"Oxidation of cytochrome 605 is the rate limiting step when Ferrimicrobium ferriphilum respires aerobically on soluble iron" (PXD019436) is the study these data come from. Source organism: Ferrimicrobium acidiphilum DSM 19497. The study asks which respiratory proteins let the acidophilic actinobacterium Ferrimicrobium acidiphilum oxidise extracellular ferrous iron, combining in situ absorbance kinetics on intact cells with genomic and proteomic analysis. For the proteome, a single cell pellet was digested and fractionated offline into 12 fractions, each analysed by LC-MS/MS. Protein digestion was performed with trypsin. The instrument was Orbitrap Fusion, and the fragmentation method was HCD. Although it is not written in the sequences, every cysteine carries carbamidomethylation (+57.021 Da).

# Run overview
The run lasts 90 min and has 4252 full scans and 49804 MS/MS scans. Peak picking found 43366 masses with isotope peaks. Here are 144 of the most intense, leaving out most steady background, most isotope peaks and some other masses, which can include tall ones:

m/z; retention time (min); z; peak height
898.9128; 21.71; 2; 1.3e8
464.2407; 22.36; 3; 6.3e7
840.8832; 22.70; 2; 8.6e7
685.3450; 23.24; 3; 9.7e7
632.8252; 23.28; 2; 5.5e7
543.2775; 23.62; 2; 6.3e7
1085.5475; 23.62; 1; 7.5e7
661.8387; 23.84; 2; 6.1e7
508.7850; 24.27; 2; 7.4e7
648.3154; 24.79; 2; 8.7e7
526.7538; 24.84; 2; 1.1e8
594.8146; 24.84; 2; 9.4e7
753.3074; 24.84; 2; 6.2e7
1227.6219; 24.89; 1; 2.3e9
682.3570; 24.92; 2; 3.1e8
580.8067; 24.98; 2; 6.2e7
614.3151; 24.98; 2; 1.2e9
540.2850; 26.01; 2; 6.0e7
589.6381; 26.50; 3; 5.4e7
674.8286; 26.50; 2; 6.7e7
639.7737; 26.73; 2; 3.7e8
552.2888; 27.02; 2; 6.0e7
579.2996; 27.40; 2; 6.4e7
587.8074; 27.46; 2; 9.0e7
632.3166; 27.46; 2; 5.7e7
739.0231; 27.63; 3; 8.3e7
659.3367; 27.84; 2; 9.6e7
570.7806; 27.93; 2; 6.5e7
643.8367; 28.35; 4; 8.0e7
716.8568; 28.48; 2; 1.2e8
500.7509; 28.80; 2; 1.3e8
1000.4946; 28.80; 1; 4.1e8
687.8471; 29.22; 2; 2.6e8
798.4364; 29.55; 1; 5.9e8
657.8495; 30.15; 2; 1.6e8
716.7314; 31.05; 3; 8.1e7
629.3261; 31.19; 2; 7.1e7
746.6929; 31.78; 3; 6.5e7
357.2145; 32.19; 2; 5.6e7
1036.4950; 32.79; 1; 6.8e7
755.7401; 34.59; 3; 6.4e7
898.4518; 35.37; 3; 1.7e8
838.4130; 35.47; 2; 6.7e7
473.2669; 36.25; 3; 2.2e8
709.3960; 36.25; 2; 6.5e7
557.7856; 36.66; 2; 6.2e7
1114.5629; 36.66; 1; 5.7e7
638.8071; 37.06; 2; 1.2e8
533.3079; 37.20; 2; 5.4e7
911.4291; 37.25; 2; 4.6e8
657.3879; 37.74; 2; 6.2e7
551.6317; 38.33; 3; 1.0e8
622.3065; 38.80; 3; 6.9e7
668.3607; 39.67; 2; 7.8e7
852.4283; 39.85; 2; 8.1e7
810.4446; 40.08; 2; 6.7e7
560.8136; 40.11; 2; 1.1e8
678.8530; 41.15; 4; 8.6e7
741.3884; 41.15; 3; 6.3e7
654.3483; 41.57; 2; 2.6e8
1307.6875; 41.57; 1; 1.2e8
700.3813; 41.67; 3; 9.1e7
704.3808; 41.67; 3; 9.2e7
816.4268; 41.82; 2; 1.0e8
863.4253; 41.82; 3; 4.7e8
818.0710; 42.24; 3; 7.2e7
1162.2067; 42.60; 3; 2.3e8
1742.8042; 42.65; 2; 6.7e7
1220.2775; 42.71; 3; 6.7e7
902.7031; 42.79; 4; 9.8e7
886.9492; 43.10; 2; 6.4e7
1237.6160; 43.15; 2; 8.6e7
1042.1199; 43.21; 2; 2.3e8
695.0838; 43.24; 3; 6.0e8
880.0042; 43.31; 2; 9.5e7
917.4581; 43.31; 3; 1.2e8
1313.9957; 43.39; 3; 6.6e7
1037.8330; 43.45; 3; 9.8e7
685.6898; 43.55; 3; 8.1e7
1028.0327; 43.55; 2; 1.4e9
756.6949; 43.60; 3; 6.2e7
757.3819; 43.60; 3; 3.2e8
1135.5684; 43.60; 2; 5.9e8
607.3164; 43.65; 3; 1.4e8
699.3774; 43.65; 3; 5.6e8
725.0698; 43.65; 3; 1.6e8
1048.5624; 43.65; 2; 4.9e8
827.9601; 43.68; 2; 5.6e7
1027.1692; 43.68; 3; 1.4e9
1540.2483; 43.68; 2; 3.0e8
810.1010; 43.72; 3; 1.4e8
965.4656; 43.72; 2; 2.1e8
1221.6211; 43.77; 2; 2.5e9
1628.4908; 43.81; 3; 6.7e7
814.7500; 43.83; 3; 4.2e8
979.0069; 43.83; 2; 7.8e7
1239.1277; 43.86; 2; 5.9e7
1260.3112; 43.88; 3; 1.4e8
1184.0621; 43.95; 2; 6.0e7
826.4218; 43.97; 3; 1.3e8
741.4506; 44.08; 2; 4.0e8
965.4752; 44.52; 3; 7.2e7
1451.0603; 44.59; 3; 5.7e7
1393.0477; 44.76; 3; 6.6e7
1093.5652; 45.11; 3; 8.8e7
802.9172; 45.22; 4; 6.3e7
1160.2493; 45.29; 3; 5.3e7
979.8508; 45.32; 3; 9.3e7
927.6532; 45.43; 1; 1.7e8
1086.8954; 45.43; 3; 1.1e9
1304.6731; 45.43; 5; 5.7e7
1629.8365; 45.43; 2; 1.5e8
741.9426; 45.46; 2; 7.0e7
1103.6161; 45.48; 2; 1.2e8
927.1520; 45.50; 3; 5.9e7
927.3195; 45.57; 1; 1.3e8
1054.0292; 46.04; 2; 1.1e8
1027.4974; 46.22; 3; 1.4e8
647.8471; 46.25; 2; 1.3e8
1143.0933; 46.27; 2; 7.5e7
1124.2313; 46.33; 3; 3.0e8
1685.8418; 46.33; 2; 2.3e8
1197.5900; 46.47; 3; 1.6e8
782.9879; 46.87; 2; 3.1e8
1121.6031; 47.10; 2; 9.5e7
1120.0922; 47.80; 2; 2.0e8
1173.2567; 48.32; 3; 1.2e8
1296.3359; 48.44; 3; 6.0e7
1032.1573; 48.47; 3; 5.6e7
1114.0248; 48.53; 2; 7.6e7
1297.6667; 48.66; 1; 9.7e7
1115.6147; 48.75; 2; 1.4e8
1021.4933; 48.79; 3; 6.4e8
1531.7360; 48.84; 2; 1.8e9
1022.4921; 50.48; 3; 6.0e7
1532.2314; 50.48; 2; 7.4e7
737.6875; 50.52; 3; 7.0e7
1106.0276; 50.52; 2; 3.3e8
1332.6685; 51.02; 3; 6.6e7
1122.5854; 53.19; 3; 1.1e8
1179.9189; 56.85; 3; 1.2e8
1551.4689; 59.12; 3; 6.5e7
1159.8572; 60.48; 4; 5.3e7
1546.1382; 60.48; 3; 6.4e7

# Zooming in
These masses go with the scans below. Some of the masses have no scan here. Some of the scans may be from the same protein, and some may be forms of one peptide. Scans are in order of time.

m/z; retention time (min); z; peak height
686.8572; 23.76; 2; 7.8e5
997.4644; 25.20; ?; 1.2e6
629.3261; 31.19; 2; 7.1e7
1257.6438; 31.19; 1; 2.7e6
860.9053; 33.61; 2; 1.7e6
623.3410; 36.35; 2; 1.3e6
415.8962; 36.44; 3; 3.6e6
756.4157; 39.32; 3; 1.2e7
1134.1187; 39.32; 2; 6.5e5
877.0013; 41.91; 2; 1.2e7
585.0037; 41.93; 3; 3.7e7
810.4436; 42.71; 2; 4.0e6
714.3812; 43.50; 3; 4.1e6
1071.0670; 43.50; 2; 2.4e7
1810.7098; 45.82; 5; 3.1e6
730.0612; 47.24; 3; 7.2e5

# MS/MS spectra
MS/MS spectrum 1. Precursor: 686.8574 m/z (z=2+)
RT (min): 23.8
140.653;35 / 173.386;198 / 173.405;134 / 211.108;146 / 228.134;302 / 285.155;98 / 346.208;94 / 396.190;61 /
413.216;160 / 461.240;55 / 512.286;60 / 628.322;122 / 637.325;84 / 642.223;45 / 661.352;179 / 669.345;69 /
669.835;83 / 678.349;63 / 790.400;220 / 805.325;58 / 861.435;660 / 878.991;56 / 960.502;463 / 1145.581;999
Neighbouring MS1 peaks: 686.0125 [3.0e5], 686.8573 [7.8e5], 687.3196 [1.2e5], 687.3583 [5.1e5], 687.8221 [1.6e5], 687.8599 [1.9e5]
Match: VQGQVAESLDAGAK
Estimated confidence: very strong
Peak assignments: 211.108 (b(2)-NH3), 228.134 (b(2)), 285.155 (b(3)), 346.208 (y(4)), 396.190 (b(4)-NH3), 413.216 (b(4)), 461.240 (y(5)), 512.286 (b(5)), 628.322 (y(13)-H2O(2+)), 637.325 (y(13)(2+)), 661.352 (y(7)), 678.349 (precursor-NH3(2+)), 790.400 (y(8)), 861.435 (y(9)), 960.502 (y(10)), 1145.581 (y(12))

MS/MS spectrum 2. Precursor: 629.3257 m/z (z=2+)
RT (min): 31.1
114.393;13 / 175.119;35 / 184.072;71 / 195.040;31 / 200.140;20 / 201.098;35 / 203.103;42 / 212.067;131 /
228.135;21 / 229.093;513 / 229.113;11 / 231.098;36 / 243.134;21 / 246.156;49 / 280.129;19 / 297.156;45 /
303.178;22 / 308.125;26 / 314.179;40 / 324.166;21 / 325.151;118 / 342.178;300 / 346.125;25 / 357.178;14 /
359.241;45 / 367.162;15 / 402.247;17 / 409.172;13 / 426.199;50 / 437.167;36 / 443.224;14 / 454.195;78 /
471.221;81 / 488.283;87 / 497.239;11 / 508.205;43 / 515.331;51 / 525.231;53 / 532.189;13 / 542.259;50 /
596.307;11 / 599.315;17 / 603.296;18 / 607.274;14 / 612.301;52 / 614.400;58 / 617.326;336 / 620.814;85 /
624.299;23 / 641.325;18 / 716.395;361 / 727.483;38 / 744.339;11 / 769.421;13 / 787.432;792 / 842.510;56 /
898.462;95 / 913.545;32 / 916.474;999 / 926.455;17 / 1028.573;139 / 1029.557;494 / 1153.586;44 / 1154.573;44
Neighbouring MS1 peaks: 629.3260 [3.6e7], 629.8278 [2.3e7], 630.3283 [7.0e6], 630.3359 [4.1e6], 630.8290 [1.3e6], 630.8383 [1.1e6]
Match: NNLEAVEEIAR
Estimated confidence: very strong
Peak assignments: 175.119 (y(1)), 200.140 (internal NL-CO), 201.098 (a(2)), 212.067 (b(2)-NH3), 228.135 (internal NL), 229.093 (b(2)), 243.134 (internal LE), 246.156 (y(2)), 314.179 (a(3)), 324.166 (b(3)-H2O), 325.151 (b(3)-NH3), 342.178 (b(3)), 357.178 (internal NLE), 359.241 (y(3)), 443.224 (a(4)), 454.195 (b(4)-NH3), 471.221 (b(4)), 488.283 (y(4)), 525.231 (b(5)-NH3), 542.259 (b(5)), 599.315 (y(5)-H2O), 617.326 (y(5)), 620.814 (precursor-NH3(2+)), 624.299 (b(6)-NH3), 641.325 (b(6)), 716.395 (y(6)), 769.421 (y(7)-H2O), 787.432 (y(7)), 898.462 (y(8)-H2O), 916.474 (y(8)), 1029.557 (y(9))
Probably mixed in: TEDADLVIVGAR (2+, m/z 629.84): 231.098 (b(2)), 303.178 (y(3)), 346.125 (b(3)), 402.247 (y(4)), 515.331 (y(5)), 532.189 (b(5)), 614.400 (y(6)), 727.483 (y(7)), 744.339 (b(7)), 842.510 (y(8)), 913.545 (y(9)), 1028.573 (y(10))

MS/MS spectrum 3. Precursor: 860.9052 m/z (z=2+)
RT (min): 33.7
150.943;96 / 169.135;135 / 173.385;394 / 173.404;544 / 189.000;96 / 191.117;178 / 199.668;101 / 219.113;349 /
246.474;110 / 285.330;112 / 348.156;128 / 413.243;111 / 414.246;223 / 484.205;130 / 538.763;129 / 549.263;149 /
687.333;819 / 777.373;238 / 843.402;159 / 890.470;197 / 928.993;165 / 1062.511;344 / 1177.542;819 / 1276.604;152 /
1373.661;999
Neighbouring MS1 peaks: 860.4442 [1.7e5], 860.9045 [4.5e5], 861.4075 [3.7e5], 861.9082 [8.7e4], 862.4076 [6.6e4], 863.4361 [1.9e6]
Match: FAEPVDGDLDLASTDR
Estimated confidence: very strong
Peak assignments: 191.117 (a(2)), 219.113 (b(2)), 348.156 (b(3)), 413.243 (internal LDLA), 484.205 (internal PVDGD), 549.263 (y(5)), 687.333 (y(13)(2+)), 777.373 (y(7)), 890.470 (y(8)), 1062.511 (y(10)), 1177.542 (y(11)), 1276.604 (y(12)), 1373.661 (y(13))

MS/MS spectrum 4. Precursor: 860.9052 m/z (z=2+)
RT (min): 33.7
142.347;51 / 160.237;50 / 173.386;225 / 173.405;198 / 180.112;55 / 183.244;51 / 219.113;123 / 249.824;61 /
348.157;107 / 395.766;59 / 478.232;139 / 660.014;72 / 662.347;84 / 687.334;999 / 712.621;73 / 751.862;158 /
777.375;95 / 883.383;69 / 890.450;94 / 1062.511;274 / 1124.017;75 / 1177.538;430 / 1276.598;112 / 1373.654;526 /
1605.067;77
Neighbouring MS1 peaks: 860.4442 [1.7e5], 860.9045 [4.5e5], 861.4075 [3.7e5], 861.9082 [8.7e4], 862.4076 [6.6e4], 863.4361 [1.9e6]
The same precursor as scan 3 and at about the same time. Recurring here: that scan's b(3), y(7), y(8), y(10), y(11), y(12), y(13) and y(13)(2+).
Match: FAEPVDGDLDLASTDR
Estimated confidence: very strong
Peak assignments: 219.113 (b(2)), 348.157 (b(3)), 478.232 (y(4)), 662.347 (y(6)), 687.334 (y(13)(2+)), 751.862 (y(14)(2+)), 777.375 (y(7)), 890.450 (y(8)), 1062.511 (y(10)), 1177.538 (y(11)), 1276.598 (y(12)), 1373.654 (y(13))

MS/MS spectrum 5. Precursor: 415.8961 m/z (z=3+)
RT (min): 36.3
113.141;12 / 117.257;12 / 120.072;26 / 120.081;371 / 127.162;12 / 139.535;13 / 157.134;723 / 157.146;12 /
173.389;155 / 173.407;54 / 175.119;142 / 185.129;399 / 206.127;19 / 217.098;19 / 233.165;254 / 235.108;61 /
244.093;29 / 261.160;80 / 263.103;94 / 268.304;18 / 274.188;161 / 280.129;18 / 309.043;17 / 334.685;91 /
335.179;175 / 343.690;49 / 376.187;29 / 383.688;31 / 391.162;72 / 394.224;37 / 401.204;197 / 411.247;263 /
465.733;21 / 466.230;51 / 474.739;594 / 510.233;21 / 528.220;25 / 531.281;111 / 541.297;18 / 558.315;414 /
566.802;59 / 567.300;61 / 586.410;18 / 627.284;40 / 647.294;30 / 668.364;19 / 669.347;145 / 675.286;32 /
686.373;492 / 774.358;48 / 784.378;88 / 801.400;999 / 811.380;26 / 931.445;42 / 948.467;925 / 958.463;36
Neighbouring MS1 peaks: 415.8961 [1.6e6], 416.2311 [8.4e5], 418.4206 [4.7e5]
Match: LAIFDQFHVR
Estimated confidence: very strong
Peak assignments: 120.081 (imm F), 157.134 (a(2)), 175.119 (y(1)), 185.129 (b(2)), 206.127 (y(3)(2+)), 233.165 (internal IF-CO), 235.108 (internal FD-CO), 244.093 (internal DQ), 261.160 (internal IF), 263.103 (internal FD), 274.188 (y(2)), 335.179 (y(5)-NH3(2+)), 343.690 (y(5)(2+)), 376.187 (internal IFD), 391.162 (internal FDQ), 394.224 (y(3)-NH3), 401.204 (y(6)(2+)), 411.247 (y(3)), 465.733 (y(7)-H2O(2+)), 466.230 (y(7)-NH3(2+)), 474.739 (y(7)(2+)), 528.220 (internal DQFH), 531.281 (y(8)(2+)), 558.315 (y(4)), 566.802 (y(9)(2+)), 567.300 (y(9)(2+) 13C), 669.347 (y(5)-NH3), 686.373 (y(5)), 784.378 (y(6)-NH3), 801.400 (y(6)), 931.445 (y(7)-NH3), 948.467 (y(7))

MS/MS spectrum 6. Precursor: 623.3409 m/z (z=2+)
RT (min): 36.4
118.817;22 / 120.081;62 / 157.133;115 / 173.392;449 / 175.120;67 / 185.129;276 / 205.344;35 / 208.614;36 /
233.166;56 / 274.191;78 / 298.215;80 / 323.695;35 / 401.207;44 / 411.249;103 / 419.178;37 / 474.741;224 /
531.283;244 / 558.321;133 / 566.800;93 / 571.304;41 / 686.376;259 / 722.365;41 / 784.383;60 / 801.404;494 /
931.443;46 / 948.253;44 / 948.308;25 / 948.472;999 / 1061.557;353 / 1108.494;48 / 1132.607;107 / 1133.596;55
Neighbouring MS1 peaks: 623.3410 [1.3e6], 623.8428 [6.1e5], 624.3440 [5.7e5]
The same neutral mass as scan 5, in a different charge state and at about the same time. Recurring here: scan 5's y(4), y(5), y(6), y(6)(2+), y(7), y(7)(2+), y(8)(2+) and y(9)(2+).
Match: LAIFDQFHVR
Estimated confidence: very strong
Peak assignments: 120.081 (imm F), 157.133 (a(2)), 175.120 (y(1)), 185.129 (b(2)), 274.191 (y(2)), 298.215 (b(3)), 401.207 (y(6)(2+)), 411.249 (y(3)), 474.741 (y(7)(2+)), 531.283 (y(8)(2+)), 558.321 (y(4)), 566.800 (y(9)(2+)), 686.376 (y(5)), 784.383 (y(6)-NH3), 801.404 (y(6)), 931.443 (y(7)-NH3), 948.472 (y(7)), 1061.557 (y(8)), 1132.607 (y(9))

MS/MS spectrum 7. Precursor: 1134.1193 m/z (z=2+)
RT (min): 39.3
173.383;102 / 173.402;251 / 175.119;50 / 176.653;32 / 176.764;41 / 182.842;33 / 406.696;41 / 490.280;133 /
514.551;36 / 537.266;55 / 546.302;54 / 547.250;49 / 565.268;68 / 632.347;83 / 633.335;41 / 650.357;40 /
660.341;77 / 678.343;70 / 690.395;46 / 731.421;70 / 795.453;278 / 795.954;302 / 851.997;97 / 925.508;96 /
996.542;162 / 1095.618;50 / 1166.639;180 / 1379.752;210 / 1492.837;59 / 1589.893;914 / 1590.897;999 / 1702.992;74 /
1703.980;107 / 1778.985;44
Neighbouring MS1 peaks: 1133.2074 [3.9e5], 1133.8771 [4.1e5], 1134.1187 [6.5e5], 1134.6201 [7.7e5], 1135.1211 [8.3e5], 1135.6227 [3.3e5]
Match: GVTSGYLPLGGVAVAGHVAAPFAR
Estimated confidence: very strong
Peak assignments: 175.119 (y(1)), 490.280 (y(4)), 537.266 (a(6)), 547.250 (b(6)-H2O), 565.268 (b(6)), 632.347 (y(6)), 650.357 (a(7)), 660.341 (b(7)-H2O), 678.343 (b(7)), 731.421 (y(7)), 795.453 (y(17)(2+)), 795.954 (y(17)(2+) 13C), 851.997 (y(18)(2+)), 925.508 (y(9)), 996.542 (y(10)), 1095.618 (y(11)), 1166.639 (y(12)), 1379.752 (y(15)), 1492.837 (y(16)), 1589.893 (y(17)), 1590.897 (y(17) 13C), 1702.992 (y(18))

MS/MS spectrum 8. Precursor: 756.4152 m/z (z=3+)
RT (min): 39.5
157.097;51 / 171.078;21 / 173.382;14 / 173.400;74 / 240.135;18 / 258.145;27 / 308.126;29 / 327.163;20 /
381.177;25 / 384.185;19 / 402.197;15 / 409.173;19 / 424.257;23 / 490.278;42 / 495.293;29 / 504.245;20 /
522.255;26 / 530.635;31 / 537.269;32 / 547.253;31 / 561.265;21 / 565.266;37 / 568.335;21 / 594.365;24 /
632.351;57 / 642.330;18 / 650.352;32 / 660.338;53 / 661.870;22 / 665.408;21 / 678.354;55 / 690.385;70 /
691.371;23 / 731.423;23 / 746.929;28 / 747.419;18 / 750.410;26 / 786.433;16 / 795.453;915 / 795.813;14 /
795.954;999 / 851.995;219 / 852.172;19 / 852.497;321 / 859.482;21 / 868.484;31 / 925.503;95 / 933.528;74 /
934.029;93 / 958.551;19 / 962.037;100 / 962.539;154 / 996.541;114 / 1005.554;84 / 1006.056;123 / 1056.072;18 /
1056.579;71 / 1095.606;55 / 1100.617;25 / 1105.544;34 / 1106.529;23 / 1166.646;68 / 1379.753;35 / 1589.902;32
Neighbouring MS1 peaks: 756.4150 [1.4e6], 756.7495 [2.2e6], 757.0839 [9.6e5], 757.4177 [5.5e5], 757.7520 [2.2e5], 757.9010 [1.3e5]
Same neutral mass as scan 7, in a different charge state and at about the same time. Shared peaks include scan 7's y(9), y(10), y(11), y(12), y(15), y(17), y(17)(2+) and y(18)(2+).
Match: GVTSGYLPLGGVAVAGHVAAPFAR
Estimated confidence: very strong
Peak assignments: 157.097 (b(2)), 240.135 (b(3)-H2O), 258.145 (b(3)), 308.126 (internal SGY), 327.163 (b(4)-H2O), 384.185 (b(5)-H2O), 402.197 (b(5)), 409.173 (internal TSGY), 424.257 (internal PLGGV), 490.278 (y(4)), 495.293 (internal PLGGVA), 537.269 (a(6)), 547.253 (b(6)-H2O), 565.266 (b(6)), 632.351 (y(6)), 650.352 (a(7)), 660.338 (b(7)-H2O), 661.870 (y(14)(2+)), 678.354 (b(7)), 690.385 (y(15)(2+)), 731.423 (y(7)), 746.929 (y(16)(2+)), 750.410 (precursor-H2O(3+)), 795.453 (y(17)(2+)), 795.954 (y(17)(2+) 13C), 851.995 (y(18)(2+)), 852.497 (y(18)(2+) 13C), 868.484 (y(8)), 925.503 (y(9)), 933.528 (y(19)(2+)), 934.029 (y(19)(2+) 13C), 962.037 (y(20)(2+)), 962.539 (y(20)(2+) 13C), 996.541 (y(10)), 1005.554 (y(21)(2+)), 1006.056 (y(21)(2+) 13C), 1056.072 (y(22)(2+)), 1095.606 (y(11)), 1166.646 (y(12)), 1379.753 (y(15)), 1589.902 (y(17))

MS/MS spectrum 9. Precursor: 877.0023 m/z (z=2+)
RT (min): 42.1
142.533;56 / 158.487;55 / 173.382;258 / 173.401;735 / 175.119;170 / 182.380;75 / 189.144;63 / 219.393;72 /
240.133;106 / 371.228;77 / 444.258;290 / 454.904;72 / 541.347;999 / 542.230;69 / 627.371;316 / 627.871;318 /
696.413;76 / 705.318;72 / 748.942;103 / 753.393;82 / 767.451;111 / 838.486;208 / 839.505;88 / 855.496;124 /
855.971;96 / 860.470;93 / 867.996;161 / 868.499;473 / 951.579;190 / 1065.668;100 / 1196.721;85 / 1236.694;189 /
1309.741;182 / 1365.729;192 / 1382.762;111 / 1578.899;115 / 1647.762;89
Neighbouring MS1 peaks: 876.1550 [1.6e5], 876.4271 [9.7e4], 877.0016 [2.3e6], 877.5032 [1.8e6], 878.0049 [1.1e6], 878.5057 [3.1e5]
Match: GSLLEGDLLAALRPATR
Estimated confidence: strong
Peak assignments: 175.119 (y(1)), 240.133 (b(3)-H2O), 371.228 (b(4)), 444.258 (y(4)), 541.347 (y(10)(2+)), 627.371 (y(12)(2+)), 627.871 (y(12)(2+) 13C), 696.413 (y(6)-NH3), 767.451 (y(7)-NH3), 838.486 (y(8)-NH3), 867.996 (precursor-H2O(2+)), 868.499 (precursor-NH3(2+)), 951.579 (y(9)-NH3), 1196.721 (y(11)), 1236.694 (y(12)-NH3), 1309.741 (b(13)), 1365.729 (y(13)-NH3), 1382.762 (y(13)), 1578.899 (b(16))

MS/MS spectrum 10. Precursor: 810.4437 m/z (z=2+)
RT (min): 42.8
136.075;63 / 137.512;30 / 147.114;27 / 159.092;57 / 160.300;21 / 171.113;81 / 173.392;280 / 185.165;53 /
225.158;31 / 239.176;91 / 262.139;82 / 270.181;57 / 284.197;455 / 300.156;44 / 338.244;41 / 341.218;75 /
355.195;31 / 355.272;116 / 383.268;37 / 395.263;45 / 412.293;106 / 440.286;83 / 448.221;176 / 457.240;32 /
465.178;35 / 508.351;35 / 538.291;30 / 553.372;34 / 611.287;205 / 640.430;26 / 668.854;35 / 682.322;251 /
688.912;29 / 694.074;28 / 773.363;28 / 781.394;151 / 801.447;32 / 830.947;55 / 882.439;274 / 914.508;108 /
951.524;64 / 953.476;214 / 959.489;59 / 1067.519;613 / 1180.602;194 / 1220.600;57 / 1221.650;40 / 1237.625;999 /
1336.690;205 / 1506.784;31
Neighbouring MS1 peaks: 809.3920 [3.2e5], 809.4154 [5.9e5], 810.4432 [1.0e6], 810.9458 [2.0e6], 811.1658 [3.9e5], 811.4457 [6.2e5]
Match: LGLVGLNATVAYWDK
Estimated confidence: very strong
Peak assignments: 136.075 (imm Y), 147.114 (y(1)), 159.092 (imm W), 171.113 (b(2)), 262.139 (y(2)), 270.181 (internal GLV), 284.197 (b(3)), 355.272 (a(4)), 383.268 (b(4)), 412.293 (a(5)), 440.286 (b(5)), 448.221 (y(3)), 465.178 (internal YWD), 553.372 (b(6)), 611.287 (y(4)), 668.854 (y(12)(2+)), 682.322 (y(5)), 781.394 (y(6)), 801.447 (precursor-H2O(2+)), 882.439 (y(7)), 953.476 (y(8)), 1067.519 (y(9)), 1180.602 (y(10)), 1220.600 (y(11)-NH3), 1237.625 (y(11)), 1336.690 (y(12)), 1506.784 (y(14))

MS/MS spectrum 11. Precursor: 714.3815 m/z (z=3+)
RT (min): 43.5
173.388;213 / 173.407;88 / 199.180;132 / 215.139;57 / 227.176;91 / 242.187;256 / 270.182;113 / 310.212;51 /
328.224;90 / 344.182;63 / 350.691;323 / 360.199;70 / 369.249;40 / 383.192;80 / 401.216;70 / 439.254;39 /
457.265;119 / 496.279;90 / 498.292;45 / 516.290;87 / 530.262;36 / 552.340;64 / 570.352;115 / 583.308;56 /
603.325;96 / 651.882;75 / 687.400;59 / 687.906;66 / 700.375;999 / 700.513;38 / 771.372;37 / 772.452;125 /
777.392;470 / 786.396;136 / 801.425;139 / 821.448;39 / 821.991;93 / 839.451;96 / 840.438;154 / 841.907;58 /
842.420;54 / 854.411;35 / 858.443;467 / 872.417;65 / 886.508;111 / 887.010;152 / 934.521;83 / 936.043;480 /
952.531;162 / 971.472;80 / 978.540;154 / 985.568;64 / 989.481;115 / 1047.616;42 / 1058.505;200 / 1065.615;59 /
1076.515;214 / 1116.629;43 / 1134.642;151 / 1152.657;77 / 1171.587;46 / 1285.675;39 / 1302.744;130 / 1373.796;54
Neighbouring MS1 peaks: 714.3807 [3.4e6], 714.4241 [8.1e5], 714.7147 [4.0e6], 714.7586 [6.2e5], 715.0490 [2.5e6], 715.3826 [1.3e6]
Match: ILTLEPGDLLSMGTPSGVGAGR
Estimated confidence: strong
Peak assignments: 199.180 (a(2)), 215.139 (internal LT), 227.176 (b(2)), 310.212 (b(3)-H2O), 328.224 (b(3)), 344.182 (internal TLE), 350.691 (y(8)(2+)), 360.199 (y(4)), 383.192 (internal PGDL), 401.216 (y(9)(2+)), 457.265 (internal LTLE), 496.279 (internal PGDLL), 516.290 (y(6)), 552.340 (b(5)-H2O), 570.352 (b(5)), 583.308 (internal PGDLLS), 603.325 (y(7)), 700.375 (y(8)), 777.392 (y(17)-H2O(2+)), 786.396 (y(17)(2+)), 801.425 (y(9)), 821.448 (b(8)-H2O), 839.451 (b(8)), 840.438 (y(10)-H2O), 841.907 (y(18)-H2O(2+)), 858.443 (y(10)), 934.521 (b(9)-H2O), 952.531 (b(9)), 971.472 (y(11)-H2O), 989.481 (y(11)), 1047.616 (b(10)-H2O), 1058.505 (y(12)-H2O), 1065.615 (b(10)), 1076.515 (y(12)), 1134.642 (b(11)-H2O), 1152.657 (b(11)), 1171.587 (y(13)-H2O)

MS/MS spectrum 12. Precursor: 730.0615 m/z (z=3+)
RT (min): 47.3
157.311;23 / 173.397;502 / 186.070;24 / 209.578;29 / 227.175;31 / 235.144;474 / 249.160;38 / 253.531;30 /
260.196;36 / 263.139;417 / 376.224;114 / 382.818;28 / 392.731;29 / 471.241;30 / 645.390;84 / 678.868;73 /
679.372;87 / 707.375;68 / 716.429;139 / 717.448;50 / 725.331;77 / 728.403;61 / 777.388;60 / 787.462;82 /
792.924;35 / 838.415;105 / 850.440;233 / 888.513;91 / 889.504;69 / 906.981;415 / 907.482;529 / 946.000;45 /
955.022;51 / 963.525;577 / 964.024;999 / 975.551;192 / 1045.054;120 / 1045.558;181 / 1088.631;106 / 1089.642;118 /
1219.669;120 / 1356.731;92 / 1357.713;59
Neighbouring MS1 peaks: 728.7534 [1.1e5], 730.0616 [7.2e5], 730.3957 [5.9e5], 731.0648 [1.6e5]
Match: VYIIDEVHMLSTAASNALLK
Estimated confidence: very strong
Peak assignments: 227.175 (internal II), 235.144 (a(2)), 260.196 (y(2)), 263.139 (b(2)), 376.224 (b(3)), 645.390 (y(6)), 678.868 (y(13)(2+)), 679.372 (y(13)(2+) 13C), 716.429 (y(7)), 728.403 (y(14)(2+)), 787.462 (y(8)), 792.924 (y(15)(2+)), 850.440 (y(16)(2+)), 888.513 (y(9)), 906.981 (y(17)(2+)), 907.482 (y(17)(2+) 13C), 963.525 (y(18)(2+)), 964.024 (y(18)(2+) 13C), 975.551 (y(10)), 1045.054 (y(19)(2+)), 1045.558 (y(19)(2+) 13C), 1088.631 (y(11)), 1089.642 (y(11) 13C), 1219.669 (y(12)), 1356.731 (y(13))

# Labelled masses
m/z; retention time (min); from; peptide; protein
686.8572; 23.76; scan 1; VQGQVAESLDAGAK; rng
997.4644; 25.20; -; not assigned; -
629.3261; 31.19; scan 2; NNLEAVEEIAR; rng
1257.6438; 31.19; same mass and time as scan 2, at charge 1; NNLEAVEEIAR; rng
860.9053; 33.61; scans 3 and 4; FAEPVDGDLDLASTDR; dnaX2
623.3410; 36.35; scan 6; LAIFDQFHVR; rng
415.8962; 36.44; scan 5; LAIFDQFHVR; rng
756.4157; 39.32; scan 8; GVTSGYLPLGGVAVAGHVAAPFAR; bioK2
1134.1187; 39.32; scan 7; GVTSGYLPLGGVAVAGHVAAPFAR; bioK2
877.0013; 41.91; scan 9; GSLLEGDLLAALRPATR; bioK2
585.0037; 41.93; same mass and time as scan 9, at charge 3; GSLLEGDLLAALRPATR; bioK2
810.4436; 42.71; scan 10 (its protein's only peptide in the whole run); LGLVGLNATVAYWDK; htpX (rests on one peptide)
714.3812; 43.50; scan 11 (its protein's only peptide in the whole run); ILTLEPGDLLSMGTPSGVGAGR; Ureidoglycolate lyase (A0A0D8FY25) (rests on one peptide)
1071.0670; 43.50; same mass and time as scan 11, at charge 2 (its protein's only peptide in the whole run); ILTLEPGDLLSMGTPSGVGAGR; Ureidoglycolate lyase (A0A0D8FY25) (rests on one peptide)
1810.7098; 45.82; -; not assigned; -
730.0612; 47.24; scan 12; VYIIDEVHMLSTAASNALLK; dnaX2

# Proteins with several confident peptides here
- Scans 1, 2, 5 and 6: 3 peptides of Ribonuclease G (rng, A0A0D8FY37). These scans cover residues 69-82, 364-373 and 423-433 of its 521 residues.
- Scans 3, 4 and 12: 2 peptides of DNA polymerase III subunit gamma/tau (dnaX2, A0A0D8FWC9). These scans cover residues 123-142 and 518-533 of its 672 residues.
- Scans 7, 8 and 9: 2 peptides of L-lysine--8-amino-7-oxononanoate transaminase (bioK2, A0A0D8FS89). These scans cover residues 257-280 and 318-334 of its 419 residues.